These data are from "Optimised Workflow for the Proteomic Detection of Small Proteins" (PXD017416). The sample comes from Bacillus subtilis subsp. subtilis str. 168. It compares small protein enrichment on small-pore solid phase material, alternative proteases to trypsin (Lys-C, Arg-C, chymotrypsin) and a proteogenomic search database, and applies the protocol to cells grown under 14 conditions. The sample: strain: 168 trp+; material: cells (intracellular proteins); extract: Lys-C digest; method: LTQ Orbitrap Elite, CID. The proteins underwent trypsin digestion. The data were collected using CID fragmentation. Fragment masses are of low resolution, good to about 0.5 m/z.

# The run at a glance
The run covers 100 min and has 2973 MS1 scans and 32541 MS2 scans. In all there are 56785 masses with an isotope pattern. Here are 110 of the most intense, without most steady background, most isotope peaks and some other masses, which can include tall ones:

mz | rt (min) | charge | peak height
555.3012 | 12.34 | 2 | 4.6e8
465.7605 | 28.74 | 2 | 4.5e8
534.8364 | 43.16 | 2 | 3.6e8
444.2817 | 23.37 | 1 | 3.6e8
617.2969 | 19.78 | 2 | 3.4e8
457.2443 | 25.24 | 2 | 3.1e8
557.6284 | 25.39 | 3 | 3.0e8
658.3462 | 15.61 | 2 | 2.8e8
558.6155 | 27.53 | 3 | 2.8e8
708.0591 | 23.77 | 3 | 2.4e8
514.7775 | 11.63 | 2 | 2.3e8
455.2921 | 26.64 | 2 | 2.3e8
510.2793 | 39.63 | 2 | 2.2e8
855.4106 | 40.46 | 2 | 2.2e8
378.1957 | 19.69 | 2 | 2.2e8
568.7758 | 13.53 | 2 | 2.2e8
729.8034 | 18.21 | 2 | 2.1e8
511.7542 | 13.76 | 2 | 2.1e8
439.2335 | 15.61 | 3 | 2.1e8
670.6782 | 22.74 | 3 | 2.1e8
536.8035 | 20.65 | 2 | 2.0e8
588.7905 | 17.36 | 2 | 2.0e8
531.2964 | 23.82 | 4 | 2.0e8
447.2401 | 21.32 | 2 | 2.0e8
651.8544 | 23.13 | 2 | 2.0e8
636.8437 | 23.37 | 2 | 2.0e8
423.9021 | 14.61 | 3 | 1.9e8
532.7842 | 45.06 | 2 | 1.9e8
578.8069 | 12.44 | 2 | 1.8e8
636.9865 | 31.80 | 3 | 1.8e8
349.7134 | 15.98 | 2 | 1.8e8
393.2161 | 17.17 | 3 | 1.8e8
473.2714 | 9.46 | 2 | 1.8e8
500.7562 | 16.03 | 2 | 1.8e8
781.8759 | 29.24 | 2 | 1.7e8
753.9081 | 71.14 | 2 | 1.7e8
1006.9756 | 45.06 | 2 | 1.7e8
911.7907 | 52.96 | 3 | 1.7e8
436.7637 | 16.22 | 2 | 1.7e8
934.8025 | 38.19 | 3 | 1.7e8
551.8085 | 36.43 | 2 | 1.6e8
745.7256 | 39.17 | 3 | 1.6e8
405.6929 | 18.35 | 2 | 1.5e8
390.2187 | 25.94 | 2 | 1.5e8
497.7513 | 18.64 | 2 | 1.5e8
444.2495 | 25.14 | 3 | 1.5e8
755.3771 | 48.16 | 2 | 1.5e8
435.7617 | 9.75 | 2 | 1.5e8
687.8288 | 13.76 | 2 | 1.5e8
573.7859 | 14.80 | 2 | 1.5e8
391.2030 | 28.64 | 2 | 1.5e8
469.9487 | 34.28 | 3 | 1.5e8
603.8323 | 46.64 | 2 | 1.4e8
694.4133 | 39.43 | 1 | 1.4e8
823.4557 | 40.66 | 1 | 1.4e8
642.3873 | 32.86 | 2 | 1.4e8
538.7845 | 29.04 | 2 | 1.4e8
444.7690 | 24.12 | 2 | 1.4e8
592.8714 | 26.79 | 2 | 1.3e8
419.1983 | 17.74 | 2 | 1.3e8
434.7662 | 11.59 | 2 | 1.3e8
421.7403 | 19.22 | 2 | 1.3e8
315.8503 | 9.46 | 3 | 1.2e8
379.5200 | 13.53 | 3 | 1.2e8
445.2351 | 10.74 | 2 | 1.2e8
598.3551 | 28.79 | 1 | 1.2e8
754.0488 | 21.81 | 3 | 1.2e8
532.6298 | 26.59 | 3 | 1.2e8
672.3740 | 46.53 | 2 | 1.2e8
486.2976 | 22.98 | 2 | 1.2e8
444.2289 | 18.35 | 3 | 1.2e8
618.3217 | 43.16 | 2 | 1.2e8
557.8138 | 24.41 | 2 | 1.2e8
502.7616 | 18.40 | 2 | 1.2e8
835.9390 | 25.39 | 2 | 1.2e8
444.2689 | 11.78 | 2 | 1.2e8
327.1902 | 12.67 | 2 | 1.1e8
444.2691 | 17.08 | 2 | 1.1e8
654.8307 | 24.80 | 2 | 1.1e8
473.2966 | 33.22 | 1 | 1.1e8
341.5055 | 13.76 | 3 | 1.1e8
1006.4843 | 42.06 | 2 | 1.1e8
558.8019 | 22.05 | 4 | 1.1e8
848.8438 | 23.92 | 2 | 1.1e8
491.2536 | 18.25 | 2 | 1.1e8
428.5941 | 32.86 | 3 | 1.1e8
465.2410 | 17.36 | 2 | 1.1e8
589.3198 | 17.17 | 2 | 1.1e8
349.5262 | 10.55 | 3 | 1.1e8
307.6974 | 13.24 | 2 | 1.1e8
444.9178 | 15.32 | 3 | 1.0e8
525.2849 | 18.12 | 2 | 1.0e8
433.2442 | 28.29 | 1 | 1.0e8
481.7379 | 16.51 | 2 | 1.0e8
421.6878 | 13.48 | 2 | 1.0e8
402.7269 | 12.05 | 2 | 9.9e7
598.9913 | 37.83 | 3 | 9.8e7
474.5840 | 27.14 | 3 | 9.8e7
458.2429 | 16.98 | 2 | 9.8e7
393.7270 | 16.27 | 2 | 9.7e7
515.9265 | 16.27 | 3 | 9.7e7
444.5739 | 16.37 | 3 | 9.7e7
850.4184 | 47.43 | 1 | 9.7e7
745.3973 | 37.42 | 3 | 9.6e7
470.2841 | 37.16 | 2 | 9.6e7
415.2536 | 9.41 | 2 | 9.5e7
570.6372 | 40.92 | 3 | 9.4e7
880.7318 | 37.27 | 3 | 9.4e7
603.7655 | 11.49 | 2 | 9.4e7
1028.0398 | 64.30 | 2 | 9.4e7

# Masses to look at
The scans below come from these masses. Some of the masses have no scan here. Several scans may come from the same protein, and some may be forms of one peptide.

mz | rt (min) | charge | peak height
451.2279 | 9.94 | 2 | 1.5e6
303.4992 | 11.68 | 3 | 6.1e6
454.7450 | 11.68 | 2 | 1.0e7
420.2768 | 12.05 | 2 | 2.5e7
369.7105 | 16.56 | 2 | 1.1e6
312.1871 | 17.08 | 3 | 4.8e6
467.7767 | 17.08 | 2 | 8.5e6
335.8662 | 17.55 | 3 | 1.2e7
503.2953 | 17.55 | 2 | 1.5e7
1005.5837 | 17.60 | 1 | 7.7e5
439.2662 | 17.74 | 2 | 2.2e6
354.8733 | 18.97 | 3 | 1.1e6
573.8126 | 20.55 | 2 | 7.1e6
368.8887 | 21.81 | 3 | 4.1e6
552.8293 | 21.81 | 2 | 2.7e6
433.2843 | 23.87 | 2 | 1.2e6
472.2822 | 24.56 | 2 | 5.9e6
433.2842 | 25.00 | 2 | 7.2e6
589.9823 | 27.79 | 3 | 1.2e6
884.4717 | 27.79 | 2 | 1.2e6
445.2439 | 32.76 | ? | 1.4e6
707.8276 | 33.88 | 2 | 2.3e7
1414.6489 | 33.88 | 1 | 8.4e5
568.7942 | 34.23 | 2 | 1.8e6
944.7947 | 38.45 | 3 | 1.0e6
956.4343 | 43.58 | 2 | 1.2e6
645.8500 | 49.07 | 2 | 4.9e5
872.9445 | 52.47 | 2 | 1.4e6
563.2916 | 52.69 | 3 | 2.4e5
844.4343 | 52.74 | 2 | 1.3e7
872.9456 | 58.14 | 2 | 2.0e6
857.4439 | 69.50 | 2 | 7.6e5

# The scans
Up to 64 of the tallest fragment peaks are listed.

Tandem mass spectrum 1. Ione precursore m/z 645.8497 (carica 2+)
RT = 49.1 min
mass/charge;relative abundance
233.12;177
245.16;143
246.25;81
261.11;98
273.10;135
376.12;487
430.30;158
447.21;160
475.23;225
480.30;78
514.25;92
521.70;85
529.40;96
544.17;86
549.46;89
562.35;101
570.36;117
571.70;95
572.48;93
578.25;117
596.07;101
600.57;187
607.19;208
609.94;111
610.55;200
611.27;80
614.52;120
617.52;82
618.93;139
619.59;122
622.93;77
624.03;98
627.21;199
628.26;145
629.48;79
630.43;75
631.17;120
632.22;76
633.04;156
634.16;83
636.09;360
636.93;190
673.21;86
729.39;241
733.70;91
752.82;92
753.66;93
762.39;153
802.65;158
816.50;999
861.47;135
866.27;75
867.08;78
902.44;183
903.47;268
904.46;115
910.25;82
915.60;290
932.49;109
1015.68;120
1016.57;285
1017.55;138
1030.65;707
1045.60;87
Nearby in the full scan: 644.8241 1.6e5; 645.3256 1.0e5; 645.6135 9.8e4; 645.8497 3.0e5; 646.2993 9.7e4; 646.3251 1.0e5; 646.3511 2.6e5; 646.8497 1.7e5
What it could be:
  (+26)-AYDVSEAVALVK, favoured, 80%
Source protein: Large ribosomal subunit protein uL1 (rplA, Q06797), if the peptide is right
Assignments:
  816.50 y8
  1030.65 y10
  376.12 b3
  915.60 y9
  729.39 y7
  475.23 b4
  600.57 y6
  233.12 a2
  447.21 a4
  430.30 y4
  762.39 b7
  861.47 b8
  932.49 b9
  562.35 b5
  261.11 b2
  529.40 y5
  1045.60 b10
  544.17 b5-18
  673.21 b6-18

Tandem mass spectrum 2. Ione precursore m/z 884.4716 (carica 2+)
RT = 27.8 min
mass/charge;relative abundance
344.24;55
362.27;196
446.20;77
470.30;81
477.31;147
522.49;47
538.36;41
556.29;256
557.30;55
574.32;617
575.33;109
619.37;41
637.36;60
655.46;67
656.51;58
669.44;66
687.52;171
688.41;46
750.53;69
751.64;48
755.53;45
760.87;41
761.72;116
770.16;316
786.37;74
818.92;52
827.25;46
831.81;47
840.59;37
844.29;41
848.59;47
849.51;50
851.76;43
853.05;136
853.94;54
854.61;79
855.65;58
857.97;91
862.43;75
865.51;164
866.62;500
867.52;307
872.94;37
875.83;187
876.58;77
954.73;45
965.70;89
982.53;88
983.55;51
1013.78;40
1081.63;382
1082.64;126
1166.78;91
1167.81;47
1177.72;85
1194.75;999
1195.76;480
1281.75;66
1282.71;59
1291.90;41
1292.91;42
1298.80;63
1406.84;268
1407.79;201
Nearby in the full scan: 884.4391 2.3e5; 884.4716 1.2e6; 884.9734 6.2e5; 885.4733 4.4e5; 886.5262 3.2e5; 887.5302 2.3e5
What it could be:
  NDQQIRGAVVLPN(deam)GTGK, secure, 98%
Source protein: Large ribosomal subunit protein uL1 (rplA, Q06797)
Assignments:
  1194.75 b11
  574.32 y6
  1195.76 b11 iso1
  1081.63 b10
  770.16 y15^2+
  1406.84 b13
  556.29 y6-18
  1407.79 b13 iso1
  362.27 y4
  875.83 precursor-18^2+
  687.52 y7
  865.51 b8-18
  477.31 y5
  1082.64 b10 iso1
  575.33 y6 iso1
  1166.78 a11
  982.53 b9
  1177.72 b11-17
  669.44 y7-18
  344.24 y4-18
  983.55 b9 iso1
  688.41 y7 iso1
  755.53 b6
  1291.90 b12

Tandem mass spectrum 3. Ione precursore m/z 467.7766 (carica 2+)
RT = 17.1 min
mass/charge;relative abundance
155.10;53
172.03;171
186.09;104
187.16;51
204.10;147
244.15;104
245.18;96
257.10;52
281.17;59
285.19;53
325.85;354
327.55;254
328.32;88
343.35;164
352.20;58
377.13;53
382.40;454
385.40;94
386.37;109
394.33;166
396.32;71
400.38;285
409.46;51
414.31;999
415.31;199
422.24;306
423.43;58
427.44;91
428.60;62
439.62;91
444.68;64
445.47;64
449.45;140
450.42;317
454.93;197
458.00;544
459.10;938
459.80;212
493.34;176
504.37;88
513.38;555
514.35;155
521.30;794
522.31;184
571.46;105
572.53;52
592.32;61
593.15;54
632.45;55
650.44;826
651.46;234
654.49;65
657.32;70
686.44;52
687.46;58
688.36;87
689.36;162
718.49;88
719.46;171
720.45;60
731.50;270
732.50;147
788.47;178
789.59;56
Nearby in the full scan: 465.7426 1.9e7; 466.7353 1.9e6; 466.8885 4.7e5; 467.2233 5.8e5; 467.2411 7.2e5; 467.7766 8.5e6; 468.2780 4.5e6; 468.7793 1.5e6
What it could be:
  GNIHVPIGK, secure, 99%
Source protein: Large ribosomal subunit protein uL1 (rplA, Q06797)
Assignments:
  414.31 y4
  459.10 precursor-18^2+
  650.44 y6
  521.30 b5
  513.38 y5
  382.40 y7^2+
  325.85 y6^2+
  422.24 b4
  731.50 b7
  651.46 y6 iso1
  415.31 y4 iso1
  522.31 b5 iso1
  788.47 b8
  493.34 a5
  172.03 b2
  514.35 y5 iso1
  732.50 b7 iso1
  204.10 y2
  186.09 y2-18
  504.37 b5-17
  396.32 y4-18
  423.43 b4 iso1
  789.59 b8 iso1
  632.45 y6-18
  285.19 b3
  155.10 b2-17

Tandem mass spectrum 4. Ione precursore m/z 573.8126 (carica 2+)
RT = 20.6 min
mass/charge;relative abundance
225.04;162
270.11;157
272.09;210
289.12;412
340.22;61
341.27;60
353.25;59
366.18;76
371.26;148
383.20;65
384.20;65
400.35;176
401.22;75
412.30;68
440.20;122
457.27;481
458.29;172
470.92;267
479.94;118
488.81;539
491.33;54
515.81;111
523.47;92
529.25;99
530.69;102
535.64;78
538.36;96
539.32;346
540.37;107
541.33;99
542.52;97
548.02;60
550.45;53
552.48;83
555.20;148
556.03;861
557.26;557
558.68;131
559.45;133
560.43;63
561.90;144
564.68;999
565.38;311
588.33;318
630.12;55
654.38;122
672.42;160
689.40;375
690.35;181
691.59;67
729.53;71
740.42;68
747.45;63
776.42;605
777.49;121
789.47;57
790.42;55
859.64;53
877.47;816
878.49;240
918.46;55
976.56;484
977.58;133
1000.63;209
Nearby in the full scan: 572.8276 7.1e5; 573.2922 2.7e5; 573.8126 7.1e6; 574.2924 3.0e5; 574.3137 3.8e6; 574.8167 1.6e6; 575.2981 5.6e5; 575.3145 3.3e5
What it could be:
  VAVTSTMGPGVK, secure, 99%
Source protein: Large ribosomal subunit protein uL1 (rplA, Q06797)
Assignments:
  564.68 precursor-18^2+
  877.47 y9
  776.42 y8
  488.81 y10^2+
  976.56 y10
  457.27 y5
  689.40 y7
  588.33 y6
  878.49 y9 iso1
  1000.63 b11
  400.35 y4
  458.29 b5
  672.42 b7-18 or y7-17
  270.11 b3
  371.26 b4
  977.58 y10 iso1
  559.45 b6
  440.20 b5-18 or y5-17
  777.49 y8 iso1
  479.94 y10-18^2+
  729.53 b8-18
  383.20 y4-17
  560.43 b6 iso1
  747.45 b8
  353.25 b4-18

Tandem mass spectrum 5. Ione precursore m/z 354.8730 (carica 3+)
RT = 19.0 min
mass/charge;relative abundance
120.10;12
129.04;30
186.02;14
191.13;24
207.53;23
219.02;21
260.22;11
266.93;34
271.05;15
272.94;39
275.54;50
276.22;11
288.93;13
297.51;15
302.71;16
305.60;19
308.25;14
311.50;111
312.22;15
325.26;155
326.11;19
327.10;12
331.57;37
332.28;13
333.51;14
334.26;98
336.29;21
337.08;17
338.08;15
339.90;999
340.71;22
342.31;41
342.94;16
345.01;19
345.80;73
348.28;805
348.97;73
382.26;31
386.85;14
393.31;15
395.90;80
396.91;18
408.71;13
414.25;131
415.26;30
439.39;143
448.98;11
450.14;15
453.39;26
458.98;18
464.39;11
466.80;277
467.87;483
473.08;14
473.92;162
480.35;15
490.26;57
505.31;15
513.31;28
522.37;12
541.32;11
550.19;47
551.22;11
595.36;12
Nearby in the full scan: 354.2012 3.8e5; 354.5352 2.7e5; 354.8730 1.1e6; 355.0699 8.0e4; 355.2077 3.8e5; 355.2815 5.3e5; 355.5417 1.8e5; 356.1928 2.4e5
Against scan 3, the neutral mass is about 128.06 Da heavier. Recurring here: that scan's y4, y5 and y7^2+. Moved by the same mass: scan 3's b4 to 550.19 (b5 here).
What it could be:
  (cam)-AGNIHVPIGK, favoured, 65%
  AGNIH(cam)VPIGK, outside chance, 10%
Source protein: Large ribosomal subunit protein uL1 (rplA, Q06797), if the peptide is right
Assignments, assuming the first:
  467.87 y9^2+
  325.26 b6^2+
  439.39 y8^2+
  414.25 y4
  275.54 b5^2+
  550.19 b5
  382.26 y7^2+
  415.26 y4 iso1
  513.31 y5
  551.22 b5 iso1

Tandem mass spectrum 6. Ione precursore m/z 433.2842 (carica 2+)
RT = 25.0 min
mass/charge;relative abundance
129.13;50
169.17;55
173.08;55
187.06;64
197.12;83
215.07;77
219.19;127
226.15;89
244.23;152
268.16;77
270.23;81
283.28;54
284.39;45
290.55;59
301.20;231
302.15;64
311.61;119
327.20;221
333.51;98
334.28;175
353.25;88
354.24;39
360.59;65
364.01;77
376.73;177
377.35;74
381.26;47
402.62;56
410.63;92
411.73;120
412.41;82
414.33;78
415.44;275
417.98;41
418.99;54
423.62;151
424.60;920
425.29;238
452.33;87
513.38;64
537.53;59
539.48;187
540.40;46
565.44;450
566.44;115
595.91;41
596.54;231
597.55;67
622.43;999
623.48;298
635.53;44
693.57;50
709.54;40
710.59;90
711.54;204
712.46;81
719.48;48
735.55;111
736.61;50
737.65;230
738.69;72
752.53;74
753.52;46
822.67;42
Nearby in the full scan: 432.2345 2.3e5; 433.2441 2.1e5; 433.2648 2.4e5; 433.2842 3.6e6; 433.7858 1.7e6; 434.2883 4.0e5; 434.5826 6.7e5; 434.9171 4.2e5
What it could be:
  (+26)-IGRVLGPK, uncertain, 40%
Source protein: Large ribosomal subunit protein uL1 (rplA, Q06797), if the peptide is right
Assignments:
  622.43 b6
  424.60 precursor-18^2+
  565.44 b5
  623.48 b6 iso1
  301.20 y3
  244.23 y2
  566.44 b5 iso1
  226.15 y2-18
  353.25 b3
  452.33 b4
  197.12 b2
  414.33 y4
  513.38 y5
  169.17 a2
  129.13 y1-18
  719.48 b7
  709.54 y7-17

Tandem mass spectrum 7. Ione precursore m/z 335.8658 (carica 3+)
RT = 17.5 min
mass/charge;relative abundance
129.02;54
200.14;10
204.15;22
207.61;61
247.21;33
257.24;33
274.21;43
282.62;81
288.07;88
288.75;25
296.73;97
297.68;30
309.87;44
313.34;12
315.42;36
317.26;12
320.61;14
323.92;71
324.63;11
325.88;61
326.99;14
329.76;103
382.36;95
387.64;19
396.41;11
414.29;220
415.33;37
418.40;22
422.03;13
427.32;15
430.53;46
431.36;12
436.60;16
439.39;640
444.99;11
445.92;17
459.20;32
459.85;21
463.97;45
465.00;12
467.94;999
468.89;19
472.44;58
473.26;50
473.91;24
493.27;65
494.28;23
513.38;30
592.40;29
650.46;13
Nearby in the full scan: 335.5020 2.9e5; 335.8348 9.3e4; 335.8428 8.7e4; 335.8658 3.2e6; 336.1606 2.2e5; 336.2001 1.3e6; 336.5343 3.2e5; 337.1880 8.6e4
Relative to scan 3, the neutral mass is about 71.04 Da heavier. Recurring here: that scan's y2, y4, y5, y6^2+ and y7^2+. Shifted by that mass: that scan's b4 to 493.27 (b5 here), b5 to 592.40 (b6 here).
What it could be:
  AGNIHVPIGK, secure, 99%
Source protein: Large ribosomal subunit protein uL1 (rplA, Q06797)
Assignments:
  467.94 y9^2+
  439.39 y8^2+
  414.29 y4
  296.73 b6^2+
  382.36 y7^2+
  288.07 b6-18^2+ or b6-17^2+
  493.27 b5
  325.88 y6^2+
  129.02 b2
  415.33 y4 iso1
  247.21 b5^2+
  257.24 y5^2+
  513.38 y5
  592.40 b6
  494.28 b5 iso1
  204.15 y2

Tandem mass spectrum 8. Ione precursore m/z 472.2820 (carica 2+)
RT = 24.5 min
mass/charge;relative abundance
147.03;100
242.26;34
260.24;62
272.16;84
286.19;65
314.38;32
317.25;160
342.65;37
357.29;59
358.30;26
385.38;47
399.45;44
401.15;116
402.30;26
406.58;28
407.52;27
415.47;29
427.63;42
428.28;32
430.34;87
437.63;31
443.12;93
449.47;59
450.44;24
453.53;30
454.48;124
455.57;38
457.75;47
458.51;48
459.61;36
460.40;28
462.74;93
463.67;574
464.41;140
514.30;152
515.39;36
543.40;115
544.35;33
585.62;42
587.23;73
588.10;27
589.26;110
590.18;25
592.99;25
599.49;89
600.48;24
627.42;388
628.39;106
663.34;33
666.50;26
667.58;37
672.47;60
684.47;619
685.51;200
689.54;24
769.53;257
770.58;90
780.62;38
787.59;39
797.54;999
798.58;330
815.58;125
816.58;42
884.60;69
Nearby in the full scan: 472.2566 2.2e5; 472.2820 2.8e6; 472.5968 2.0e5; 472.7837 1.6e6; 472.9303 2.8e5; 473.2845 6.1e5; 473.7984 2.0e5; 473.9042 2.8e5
What it could be:
  RDELLGLK, secure, 99%
Source protein: DNA-directed RNA polymerase subunit beta' (rpoC, P37871)
Assignments:
  797.54 b7
  684.47 b6
  463.67 precursor-18^2+
  627.42 b5
  798.58 b7 iso1
  769.53 y7-18 or a7
  685.51 b6 iso1
  317.25 y3
  514.30 b4
  401.15 b3
  543.40 y5
  628.39 b5 iso1
  147.03 y1
  430.34 y4
  272.16 b2
  260.24 y2
  672.47 y6
  787.59 y7
  515.39 b4 iso1
  242.26 y2-18
  544.35 y5 iso1
  402.30 b3 iso1

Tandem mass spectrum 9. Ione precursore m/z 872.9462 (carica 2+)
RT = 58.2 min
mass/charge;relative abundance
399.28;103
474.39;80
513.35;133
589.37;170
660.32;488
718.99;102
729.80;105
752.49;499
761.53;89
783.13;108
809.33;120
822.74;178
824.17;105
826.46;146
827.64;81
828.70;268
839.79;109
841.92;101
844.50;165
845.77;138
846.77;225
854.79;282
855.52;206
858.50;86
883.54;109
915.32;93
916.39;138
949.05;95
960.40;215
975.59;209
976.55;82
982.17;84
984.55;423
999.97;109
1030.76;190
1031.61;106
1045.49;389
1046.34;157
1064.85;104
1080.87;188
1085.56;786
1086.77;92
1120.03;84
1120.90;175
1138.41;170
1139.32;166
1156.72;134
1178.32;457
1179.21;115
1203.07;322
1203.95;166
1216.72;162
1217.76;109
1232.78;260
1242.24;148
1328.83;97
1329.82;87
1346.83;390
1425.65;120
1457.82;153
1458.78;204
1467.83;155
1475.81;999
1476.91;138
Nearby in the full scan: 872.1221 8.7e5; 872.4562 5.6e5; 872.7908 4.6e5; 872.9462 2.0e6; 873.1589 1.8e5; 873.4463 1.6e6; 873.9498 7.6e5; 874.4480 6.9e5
What it could be:
  (cam)-LVENFTTMYDTILK, favoured, 70%
Source protein: Large ribosomal subunit protein uL1 (rplA, Q06797), if the peptide is right
Assignments:
  1475.81 y12
  1085.56 y9
  752.49 y6
  660.32 b5
  984.55 y8
  1346.83 y11
  1232.78 y10
  975.59 b8-18
  1458.78 y12-17
  589.37 y5
  844.50 b7-18
  1467.83 b12-18
  1476.91 y12 iso1
  1156.72 b9
  513.35 b4
  883.54 y7
  399.28 b3
  761.53 b6
  976.55 b8-18 iso1
  474.39 y4

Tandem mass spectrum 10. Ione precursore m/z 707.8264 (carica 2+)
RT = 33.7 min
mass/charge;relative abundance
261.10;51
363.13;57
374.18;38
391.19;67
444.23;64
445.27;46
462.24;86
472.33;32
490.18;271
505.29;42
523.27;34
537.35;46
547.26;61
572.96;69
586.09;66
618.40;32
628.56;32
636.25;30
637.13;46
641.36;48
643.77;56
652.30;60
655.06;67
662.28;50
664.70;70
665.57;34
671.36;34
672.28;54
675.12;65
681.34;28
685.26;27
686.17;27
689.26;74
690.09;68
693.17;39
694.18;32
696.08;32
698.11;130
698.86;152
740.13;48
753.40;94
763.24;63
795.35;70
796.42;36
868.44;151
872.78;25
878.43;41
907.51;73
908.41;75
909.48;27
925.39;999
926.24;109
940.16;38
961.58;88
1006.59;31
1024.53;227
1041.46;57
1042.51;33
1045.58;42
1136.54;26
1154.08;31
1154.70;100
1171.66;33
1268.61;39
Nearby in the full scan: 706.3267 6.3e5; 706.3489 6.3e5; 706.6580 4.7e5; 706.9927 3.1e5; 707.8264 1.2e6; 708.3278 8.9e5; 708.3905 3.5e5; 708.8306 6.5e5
What it could be:
  GADFVGDTDYINK, secure, 99%
Source protein: Large ribosomal subunit protein uL1 (rplA, Q06797)
Assignments:
  925.39 y8
  490.18 b5
  1024.53 y9
  698.86 precursor-18^2+
  868.44 y7
  926.24 y8 iso1
  1154.70 b11 or y10-17
  753.40 y6
  462.24 a5
  908.41 y8-17
  907.51 y8-18
  391.19 b4
  547.26 b6
  652.30 y5
  363.13 a4
  1041.46 b10
  261.10 y2
  662.28 b7
  537.35 y4
  878.43 b9
  1042.51 b10 iso1
  1171.66 y10
  472.33 b5-18
  1006.59 y9-18
  909.48 y8-17 iso1
  1136.54 b11-18

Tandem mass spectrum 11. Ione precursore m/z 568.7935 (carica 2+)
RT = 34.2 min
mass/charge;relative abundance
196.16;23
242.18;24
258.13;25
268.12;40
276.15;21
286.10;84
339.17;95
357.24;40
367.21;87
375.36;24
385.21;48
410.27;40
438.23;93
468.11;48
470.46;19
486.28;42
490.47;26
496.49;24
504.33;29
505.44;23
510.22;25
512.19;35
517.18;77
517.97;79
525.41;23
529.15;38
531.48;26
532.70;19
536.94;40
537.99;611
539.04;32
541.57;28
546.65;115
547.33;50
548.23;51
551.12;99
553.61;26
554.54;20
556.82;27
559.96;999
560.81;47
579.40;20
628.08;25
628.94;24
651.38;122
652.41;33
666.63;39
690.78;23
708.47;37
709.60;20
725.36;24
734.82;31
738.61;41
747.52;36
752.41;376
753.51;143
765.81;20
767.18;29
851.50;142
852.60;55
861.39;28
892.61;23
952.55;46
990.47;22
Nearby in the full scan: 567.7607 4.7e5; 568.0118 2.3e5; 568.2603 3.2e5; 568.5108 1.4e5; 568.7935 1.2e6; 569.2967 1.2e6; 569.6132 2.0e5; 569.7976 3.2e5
What it could be:
  (+26)-TGTVTFEVEK, probable, 85%
Source protein: Large ribosomal subunit protein uL1 (rplA, Q06797)
Assignments:
  559.96 precursor-18^2+
  752.41 y6
  753.51 y6 iso1
  851.50 y7
  651.38 y5
  367.21 b4-18
  286.10 b3
  852.60 y7 iso1
  385.21 b4
  952.55 y8
  268.12 b3-18
  652.41 y5 iso1
  504.33 y4
  861.39 b8
  375.36 y3
  990.47 b9
  276.15 y2

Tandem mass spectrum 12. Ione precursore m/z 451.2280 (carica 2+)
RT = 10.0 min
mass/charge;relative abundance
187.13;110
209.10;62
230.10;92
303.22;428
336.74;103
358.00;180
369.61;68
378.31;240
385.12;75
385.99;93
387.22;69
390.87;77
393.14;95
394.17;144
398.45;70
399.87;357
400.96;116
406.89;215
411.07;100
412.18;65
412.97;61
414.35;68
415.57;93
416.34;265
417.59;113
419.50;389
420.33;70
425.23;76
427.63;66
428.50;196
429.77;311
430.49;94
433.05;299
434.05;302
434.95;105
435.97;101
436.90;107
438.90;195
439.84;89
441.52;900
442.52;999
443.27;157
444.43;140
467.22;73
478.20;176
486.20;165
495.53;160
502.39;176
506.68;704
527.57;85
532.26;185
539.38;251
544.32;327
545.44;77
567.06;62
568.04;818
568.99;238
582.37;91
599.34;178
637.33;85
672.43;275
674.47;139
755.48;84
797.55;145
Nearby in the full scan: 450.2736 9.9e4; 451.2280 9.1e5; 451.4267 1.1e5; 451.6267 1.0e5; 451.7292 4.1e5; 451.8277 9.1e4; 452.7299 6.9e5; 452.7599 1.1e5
What it could be:
  NDQQIRGA, secure, 99%
Source protein: Large ribosomal subunit protein uL1 (rplA, Q06797)
Assignments:
  442.52 precursor-18^2+
  303.22 y3
  544.32 y5
  672.43 y6
  416.34 y4
  599.34 b5
  486.20 b4
  336.74 y6^2+
  230.10 b2
  755.48 b6
  545.44 y5 iso1

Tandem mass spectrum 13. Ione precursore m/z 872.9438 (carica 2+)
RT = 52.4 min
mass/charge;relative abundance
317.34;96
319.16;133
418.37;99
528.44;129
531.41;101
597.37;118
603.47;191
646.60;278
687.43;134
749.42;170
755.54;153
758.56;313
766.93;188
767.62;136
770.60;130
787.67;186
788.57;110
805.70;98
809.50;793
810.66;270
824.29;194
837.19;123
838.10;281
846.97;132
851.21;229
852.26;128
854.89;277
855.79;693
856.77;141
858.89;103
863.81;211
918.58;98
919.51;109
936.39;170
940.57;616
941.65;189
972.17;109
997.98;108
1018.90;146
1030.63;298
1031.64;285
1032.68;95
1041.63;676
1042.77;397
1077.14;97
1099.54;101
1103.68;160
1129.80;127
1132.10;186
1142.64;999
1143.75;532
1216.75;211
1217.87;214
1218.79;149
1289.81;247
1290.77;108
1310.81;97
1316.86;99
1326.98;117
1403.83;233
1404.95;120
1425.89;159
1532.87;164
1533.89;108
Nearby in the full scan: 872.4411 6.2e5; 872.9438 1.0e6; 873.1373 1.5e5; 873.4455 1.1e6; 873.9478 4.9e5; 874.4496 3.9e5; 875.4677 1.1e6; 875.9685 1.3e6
What it could be: not identified

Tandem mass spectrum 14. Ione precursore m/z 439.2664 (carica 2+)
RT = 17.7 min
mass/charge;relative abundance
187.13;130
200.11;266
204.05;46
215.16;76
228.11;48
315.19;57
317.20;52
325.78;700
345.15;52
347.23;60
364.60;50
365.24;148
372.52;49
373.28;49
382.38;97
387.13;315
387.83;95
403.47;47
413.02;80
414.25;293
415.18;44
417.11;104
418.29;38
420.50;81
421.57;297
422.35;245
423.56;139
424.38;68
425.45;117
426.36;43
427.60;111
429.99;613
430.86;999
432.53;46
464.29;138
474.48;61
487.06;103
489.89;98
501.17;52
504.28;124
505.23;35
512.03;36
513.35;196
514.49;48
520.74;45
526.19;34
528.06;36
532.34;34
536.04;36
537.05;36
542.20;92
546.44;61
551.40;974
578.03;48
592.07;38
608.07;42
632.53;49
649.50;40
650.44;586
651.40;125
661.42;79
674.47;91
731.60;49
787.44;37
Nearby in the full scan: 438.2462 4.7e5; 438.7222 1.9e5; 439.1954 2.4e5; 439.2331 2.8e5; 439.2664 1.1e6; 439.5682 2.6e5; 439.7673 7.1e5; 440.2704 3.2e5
Against scan 3, this peptide measures about 57.02 Da lighter. The peaks in common include scan 3's y4, y5, y6, y6^2+ and y7^2+. Moved by the same mass: that scan's b3 to 228.11 (b2 here), b4 to 365.24 (b3 here), b5 to 464.29 (b4 here), b7 to 674.47 (b6 here).
What it could be:
  NIHVPIGK, secure, 99%
Source protein: Large ribosomal subunit protein uL1 (rplA, Q06797)
Assignments:
  325.78 y6^2+
  429.99 precursor-18^2+
  650.44 y6
  414.25 y4
  200.11 a2
  513.35 y5
  365.24 b3
  464.29 b4
  187.13 y2-17
  651.40 y6 iso1
  382.38 y7^2+
  674.47 b6
  347.23 b3-18
  317.20 y3
  514.49 y5 iso1
  228.11 b2
  415.18 y4 iso1

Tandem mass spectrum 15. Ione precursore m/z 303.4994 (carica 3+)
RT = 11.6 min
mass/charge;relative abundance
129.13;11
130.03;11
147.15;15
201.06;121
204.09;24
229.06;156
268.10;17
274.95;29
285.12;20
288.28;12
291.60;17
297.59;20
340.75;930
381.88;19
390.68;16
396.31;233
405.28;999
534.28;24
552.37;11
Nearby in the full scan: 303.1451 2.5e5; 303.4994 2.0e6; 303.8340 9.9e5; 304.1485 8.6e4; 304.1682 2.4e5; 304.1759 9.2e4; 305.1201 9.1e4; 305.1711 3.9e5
What it could be:
  VEYRVDK, secure, 98%
Source protein: Large ribosomal subunit protein uL1 (rplA, Q06797)
Assignments:
  405.28 y6^2+
  340.75 y5^2+
  396.31 y6-18^2+
  229.06 b2
  201.06 a2
  274.95 b4^2+

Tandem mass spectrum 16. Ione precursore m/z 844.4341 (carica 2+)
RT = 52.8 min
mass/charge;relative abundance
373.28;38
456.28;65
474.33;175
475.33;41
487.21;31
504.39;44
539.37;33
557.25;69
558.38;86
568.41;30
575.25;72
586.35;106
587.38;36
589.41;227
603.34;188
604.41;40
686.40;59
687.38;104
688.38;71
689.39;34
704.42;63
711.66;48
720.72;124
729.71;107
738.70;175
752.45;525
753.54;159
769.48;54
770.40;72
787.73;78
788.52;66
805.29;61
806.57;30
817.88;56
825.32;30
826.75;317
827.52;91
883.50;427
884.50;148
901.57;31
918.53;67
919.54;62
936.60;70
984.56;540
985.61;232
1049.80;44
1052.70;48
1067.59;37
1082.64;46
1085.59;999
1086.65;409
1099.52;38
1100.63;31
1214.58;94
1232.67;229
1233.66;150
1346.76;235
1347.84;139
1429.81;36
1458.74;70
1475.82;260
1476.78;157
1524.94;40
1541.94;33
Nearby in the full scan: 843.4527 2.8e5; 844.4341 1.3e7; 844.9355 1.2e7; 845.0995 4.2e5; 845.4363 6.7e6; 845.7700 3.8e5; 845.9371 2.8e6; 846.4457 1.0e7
What it could be:
  LVENFTTMYDTILK, secure, 99%
Source protein: Large ribosomal subunit protein uL1 (rplA, Q06797)
Assignments:
  1085.59 y9
  984.56 y8
  752.45 y6
  883.50 y7
  1086.65 y9 iso1
  1475.82 y12
  1346.76 y11
  985.61 y8 iso1
  1232.67 y10
  589.41 y5
  603.34 b5
  474.33 y4
  738.70 y12^2+
  753.54 y6 iso1
  1476.78 y12 iso1
  1233.66 y10 iso1
  884.50 y7 iso1
  1347.84 y11 iso1
  586.35 b5-17
  687.38 b6-17
  1214.58 b10
  936.60 b8
  1458.74 y12-17
  918.53 b8-18
  456.28 b4
  704.42 b6
  686.40 b6-18
  1082.64 b9-17
  475.33 y4 iso1
  604.41 b5 iso1
  1099.52 b9
  373.28 y3
  1067.59 y9-18
  587.38 b5-17 iso1
  1100.63 b9 iso1

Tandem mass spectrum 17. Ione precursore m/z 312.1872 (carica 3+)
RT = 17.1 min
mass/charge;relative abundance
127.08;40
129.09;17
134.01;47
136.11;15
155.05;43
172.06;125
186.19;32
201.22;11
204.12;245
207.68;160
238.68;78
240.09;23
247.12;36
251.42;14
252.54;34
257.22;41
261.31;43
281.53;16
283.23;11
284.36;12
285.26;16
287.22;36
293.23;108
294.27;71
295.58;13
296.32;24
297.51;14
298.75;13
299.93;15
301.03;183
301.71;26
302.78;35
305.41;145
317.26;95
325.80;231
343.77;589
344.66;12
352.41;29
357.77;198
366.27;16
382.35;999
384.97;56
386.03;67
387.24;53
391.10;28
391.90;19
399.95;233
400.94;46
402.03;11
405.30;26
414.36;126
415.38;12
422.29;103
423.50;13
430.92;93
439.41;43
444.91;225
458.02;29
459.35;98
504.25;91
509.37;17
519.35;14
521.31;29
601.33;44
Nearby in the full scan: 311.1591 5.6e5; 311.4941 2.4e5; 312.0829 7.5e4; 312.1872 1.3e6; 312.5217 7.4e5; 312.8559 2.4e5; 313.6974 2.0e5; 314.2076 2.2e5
Same neutral mass as scan 3, in a different charge state and at about the same time. The peaks in common include scan 3's b2, b4, b5, y2, y4, y6^2+ and y7^2+.
What it could be:
  GNIHVPIGK, secure, 99%
Source protein: Large ribosomal subunit protein uL1 (rplA, Q06797)
Assignments:
  382.35 y7^2+
  204.12 y2
  325.80 y6^2+
  207.68 y4^2+
  414.36 y4
  172.06 b2
  293.23 y8^3+
  422.29 b4
  317.26 y3
  504.25 b5-17
  439.41 y8^2+
  155.05 b2-17
  261.31 b5^2+
  186.19 y2-18
  521.31 b5
  415.38 y4 iso1

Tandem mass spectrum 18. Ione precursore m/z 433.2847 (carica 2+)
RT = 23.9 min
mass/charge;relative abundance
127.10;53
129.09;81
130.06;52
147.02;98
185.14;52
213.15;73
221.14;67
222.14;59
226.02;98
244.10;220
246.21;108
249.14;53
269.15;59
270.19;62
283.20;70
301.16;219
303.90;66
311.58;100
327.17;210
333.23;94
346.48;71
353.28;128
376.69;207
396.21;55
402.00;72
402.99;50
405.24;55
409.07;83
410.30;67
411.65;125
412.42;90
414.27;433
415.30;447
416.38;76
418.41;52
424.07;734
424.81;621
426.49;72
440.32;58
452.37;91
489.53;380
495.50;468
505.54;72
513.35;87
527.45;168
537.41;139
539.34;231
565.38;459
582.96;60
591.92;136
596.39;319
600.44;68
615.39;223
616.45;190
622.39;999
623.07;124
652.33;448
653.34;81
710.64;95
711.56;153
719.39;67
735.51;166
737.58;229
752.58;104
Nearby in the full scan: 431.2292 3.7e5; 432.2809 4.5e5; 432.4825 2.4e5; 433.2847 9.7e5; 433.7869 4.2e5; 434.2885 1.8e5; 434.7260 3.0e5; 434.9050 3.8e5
What it could be: no peptide assigned

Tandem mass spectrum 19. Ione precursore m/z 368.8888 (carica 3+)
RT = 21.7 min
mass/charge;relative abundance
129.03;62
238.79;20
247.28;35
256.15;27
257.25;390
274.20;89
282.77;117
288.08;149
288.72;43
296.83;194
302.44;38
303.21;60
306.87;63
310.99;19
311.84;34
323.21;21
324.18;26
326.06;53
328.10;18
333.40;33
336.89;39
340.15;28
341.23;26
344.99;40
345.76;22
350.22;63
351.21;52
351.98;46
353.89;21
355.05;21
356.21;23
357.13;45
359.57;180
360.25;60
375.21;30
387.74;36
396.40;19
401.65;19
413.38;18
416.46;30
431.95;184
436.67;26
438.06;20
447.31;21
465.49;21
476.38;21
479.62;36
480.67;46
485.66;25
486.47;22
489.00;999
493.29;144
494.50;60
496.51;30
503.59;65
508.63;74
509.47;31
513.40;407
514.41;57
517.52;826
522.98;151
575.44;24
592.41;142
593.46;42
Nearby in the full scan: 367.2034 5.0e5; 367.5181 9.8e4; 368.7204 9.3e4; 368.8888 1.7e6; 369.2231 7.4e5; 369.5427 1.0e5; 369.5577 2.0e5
Compared with scan 7, this peptide measures about 99.07 Da heavier. Shared peaks include that scan's b2, b5, b6 and b6^2+. Shifted by that mass, divided by the ion's charge: that scan's y2 to 303.21 (y3 here), y4 to 513.40 (y5 here), y7^2+ to 431.95 (y8^2+ here), y8^2+ to 489.00 (y9^2+ here), y9^2+ to 517.52 (y10^2+ here).
What it could be:
  AGNIHVPIGKV, secure, 99%
Source protein: Large ribosomal subunit protein uL1 (rplA, Q06797)
Assignments:
  489.00 y9^2+
  517.52 y10^2+
  513.40 y5
  257.25 y5^2+
  296.83 b6^2+
  431.95 y8^2+
  493.29 b5
  592.41 b6
  129.03 b2
  303.21 y3
  514.41 y5 iso1
  593.46 b6 iso1
  356.21 b4

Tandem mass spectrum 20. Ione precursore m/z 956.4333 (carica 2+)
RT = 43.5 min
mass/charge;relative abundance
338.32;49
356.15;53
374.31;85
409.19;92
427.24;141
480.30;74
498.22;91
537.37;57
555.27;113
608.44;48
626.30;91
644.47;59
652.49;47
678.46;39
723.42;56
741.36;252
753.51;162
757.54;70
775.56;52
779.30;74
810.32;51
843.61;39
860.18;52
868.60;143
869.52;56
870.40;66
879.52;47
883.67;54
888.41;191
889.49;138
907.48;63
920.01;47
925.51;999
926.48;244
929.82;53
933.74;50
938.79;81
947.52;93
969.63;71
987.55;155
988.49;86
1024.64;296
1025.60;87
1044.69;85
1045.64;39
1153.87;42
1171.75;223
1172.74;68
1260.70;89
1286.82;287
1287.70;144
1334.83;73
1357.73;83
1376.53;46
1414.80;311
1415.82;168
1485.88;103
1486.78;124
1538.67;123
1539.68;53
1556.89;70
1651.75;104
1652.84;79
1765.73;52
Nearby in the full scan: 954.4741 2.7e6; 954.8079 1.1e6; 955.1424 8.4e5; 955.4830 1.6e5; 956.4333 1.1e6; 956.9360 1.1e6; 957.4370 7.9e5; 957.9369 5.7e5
Relative to scan 10, this peptide measures about 497.21 Da heavier. Recurring here: that scan's y5, y6, y7, y8, y9 and y10. Shifted by that mass: scan 10's b4 to 888.41 (b9 here), b5 to 987.55 (b10 here), b6 to 1044.69 (b11 here), b10 to 1538.67 (b15 here).
What it could be:
  (+26)-EAEAAGADFVGDTDYINK, probable, 85%
Source protein: Large ribosomal subunit protein uL1 (rplA, Q06797)
Assignments:
  925.51 y8
  1414.80 y13
  1024.64 y9
  1286.82 y11
  741.36 b8
  926.48 y8 iso1
  1171.75 y10
  888.41 b9
  1415.82 y13 iso1
  753.51 y6
  987.55 b10
  1287.70 y11 iso1
  868.60 y7
  427.24 b4
  889.49 b9 iso1
  1538.67 b15
  555.27 b6
  1651.75 b16
  1485.88 y14
  947.52 precursor-18^2+
  409.19 b4-18
  498.22 b5
  626.30 b7
  1260.70 b13
  1025.60 y9 iso1
  988.49 b10 iso1
  374.31 y3
  1044.69 b11
  1357.73 y12
  1652.84 b16 iso1
  480.30 b5-18
  779.30 y15^2+
  969.63 b10-18
  1556.89 y15
  1172.74 y10 iso1
  870.40 b9-18
  907.48 y8-18
  723.42 b8-18
  869.52 y7 iso1
  356.15 b3
  1765.73 b17
  338.32 b3-18
  608.44 b7-18
  652.49 y5
  1045.64 b11 iso1
  843.61 y16^2+

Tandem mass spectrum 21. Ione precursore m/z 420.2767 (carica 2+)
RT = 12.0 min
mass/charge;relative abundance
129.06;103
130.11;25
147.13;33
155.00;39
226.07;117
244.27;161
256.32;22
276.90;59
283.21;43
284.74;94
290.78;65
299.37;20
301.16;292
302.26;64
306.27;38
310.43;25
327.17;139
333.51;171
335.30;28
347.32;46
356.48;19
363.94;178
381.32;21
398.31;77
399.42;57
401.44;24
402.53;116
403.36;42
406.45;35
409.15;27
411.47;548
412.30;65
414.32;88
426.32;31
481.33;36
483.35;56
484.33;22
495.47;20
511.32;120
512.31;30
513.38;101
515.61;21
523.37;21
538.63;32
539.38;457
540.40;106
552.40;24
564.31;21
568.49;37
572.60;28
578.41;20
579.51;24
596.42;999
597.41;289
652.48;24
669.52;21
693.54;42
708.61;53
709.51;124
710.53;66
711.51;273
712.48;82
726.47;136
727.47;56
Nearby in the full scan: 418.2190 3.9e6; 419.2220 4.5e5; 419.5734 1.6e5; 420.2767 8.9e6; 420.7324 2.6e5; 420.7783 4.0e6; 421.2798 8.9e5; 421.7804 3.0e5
What it could be:
  IGRVLGPK, secure, 99%
Source protein: Large ribosomal subunit protein uL1 (rplA, Q06797)
Assignments:
  596.42 b6
  411.47 precursor-18^2+
  539.38 b5
  301.16 y3
  597.41 b6 iso1
  363.94 y7^2+
  244.27 y2
  327.17 b3
  726.47 y7
  709.51 y7-17
  540.40 b5 iso1
  129.06 y1-18
  513.38 y5
  414.32 y4
  398.31 a4
  710.53 y7-17 iso1
  727.47 y7 iso1
  283.21 y3-18
  693.54 b7
  147.13 y1
  426.32 b4
  652.48 y6-17
  669.52 y6
  578.41 b6-18

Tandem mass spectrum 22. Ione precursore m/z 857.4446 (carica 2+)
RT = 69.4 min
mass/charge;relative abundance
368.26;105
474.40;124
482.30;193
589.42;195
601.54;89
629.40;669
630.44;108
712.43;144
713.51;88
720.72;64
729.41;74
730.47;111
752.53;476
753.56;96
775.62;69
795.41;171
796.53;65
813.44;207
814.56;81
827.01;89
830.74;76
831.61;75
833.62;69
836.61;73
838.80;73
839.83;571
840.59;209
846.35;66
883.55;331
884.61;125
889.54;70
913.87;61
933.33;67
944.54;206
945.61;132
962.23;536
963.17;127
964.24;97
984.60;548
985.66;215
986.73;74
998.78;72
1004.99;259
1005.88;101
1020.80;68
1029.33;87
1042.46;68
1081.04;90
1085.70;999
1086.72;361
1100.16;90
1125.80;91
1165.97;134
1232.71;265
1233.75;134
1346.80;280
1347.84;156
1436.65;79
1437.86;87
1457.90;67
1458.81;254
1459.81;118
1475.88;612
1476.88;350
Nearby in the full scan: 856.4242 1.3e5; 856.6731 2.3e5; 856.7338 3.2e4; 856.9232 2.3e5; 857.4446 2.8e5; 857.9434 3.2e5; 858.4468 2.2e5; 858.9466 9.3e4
Relative to scan 16, this peptide measures about 26.02 Da heavier. The peaks in common include that scan's y5, y6, y7, y8, y9, y10, y11 and y12. Shifted by that mass: scan 16's b4 to 482.30, b5 to 629.40, b6 to 730.47.
What it could be:
  (+26)-LVENFTTMYDTILK, probable, 85%
Source protein: Large ribosomal subunit protein uL1 (rplA, Q06797)
Assignments:
  1085.70 y9
  629.40 b5
  1475.88 y12
  984.60 y8
  752.53 y6
  1086.72 y9 iso1
  1476.88 y12 iso1
  883.55 y7
  1346.80 y11
  1232.71 y10
  1458.81 y12-17
  985.66 y8 iso1
  813.44 b7-18
  944.54 b8-18
  589.42 y5
  482.30 b4
  1347.84 y11 iso1
  712.43 b6-18
  1233.75 y10 iso1
  945.61 b8-18 iso1
  884.61 y7 iso1
  474.40 y4
  1459.81 y12-17 iso1
  730.47 b6
  630.44 b5 iso1
  368.26 b3
  753.56 y6 iso1
  814.56 b7-18 iso1
  1436.65 b12-18
  729.41 y12-18^2+
  1457.90 y12-18

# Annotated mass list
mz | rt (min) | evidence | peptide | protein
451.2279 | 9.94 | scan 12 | NDQQIRGA | rplA
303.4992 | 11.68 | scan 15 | VEYRVDK | rplA
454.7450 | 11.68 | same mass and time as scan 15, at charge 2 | VEYRVDK | rplA
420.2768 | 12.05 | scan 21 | IGRVLGPK | rplA
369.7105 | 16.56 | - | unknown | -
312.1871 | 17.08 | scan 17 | GNIHVPIGK | rplA
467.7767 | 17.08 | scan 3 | GNIHVPIGK | rplA
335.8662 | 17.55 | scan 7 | AGNIHVPIGK | rplA
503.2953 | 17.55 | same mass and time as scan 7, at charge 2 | AGNIHVPIGK | rplA
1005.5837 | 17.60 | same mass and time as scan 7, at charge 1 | AGNIHVPIGK | rplA
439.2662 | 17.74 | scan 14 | NIHVPIGK | rplA
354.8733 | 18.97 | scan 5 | (cam)-AGNIHVPIGK (uncertain) | rplA, if the peptide is right
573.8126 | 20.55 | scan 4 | VAVTSTMGPGVK | rplA
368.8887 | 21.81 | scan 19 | AGNIHVPIGKV | rplA
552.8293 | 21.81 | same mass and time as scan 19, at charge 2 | AGNIHVPIGKV | rplA
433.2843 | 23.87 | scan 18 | unknown | -
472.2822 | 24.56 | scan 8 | RDELLGLK | rpoC
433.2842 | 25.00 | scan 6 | (+26)-IGRVLGPK (only a guess) | rplA, if the peptide is right
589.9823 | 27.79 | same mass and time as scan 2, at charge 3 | NDQQIRGAVVLPN(deam)GTGK | rplA
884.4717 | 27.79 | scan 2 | NDQQIRGAVVLPN(deam)GTGK | rplA
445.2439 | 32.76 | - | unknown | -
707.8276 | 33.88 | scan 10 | GADFVGDTDYINK | rplA
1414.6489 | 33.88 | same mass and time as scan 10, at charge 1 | GADFVGDTDYINK | rplA
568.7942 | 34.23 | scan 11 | (+26)-TGTVTFEVEK | rplA
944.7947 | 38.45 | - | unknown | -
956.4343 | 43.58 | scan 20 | (+26)-EAEAAGADFVGDTDYINK | rplA
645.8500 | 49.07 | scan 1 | (+26)-AYDVSEAVALVK (uncertain) | rplA, if the peptide is right
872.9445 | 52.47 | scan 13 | unknown | -
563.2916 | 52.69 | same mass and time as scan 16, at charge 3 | LVENFTTMYDTILK | rplA
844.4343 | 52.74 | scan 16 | LVENFTTMYDTILK | rplA
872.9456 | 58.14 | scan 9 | (cam)-LVENFTTMYDTILK (uncertain) | rplA, if the peptide is right
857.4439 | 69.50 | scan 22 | (+26)-LVENFTTMYDTILK | rplA

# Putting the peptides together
- Scans 2, 3, 4, 7, 10, 11, 12, 14, 15, 16, 17, 19, 20, 21 and 22: 13 peptides of Large ribosomal subunit protein uL1 (rplA, Q06797). These scans cover residues 55-71, 86-103, 127-134, 142-151, 161-178, 185-198 and 212-223 of its 232 residues. Scans 1, 5, 6 and 9 may belong here too.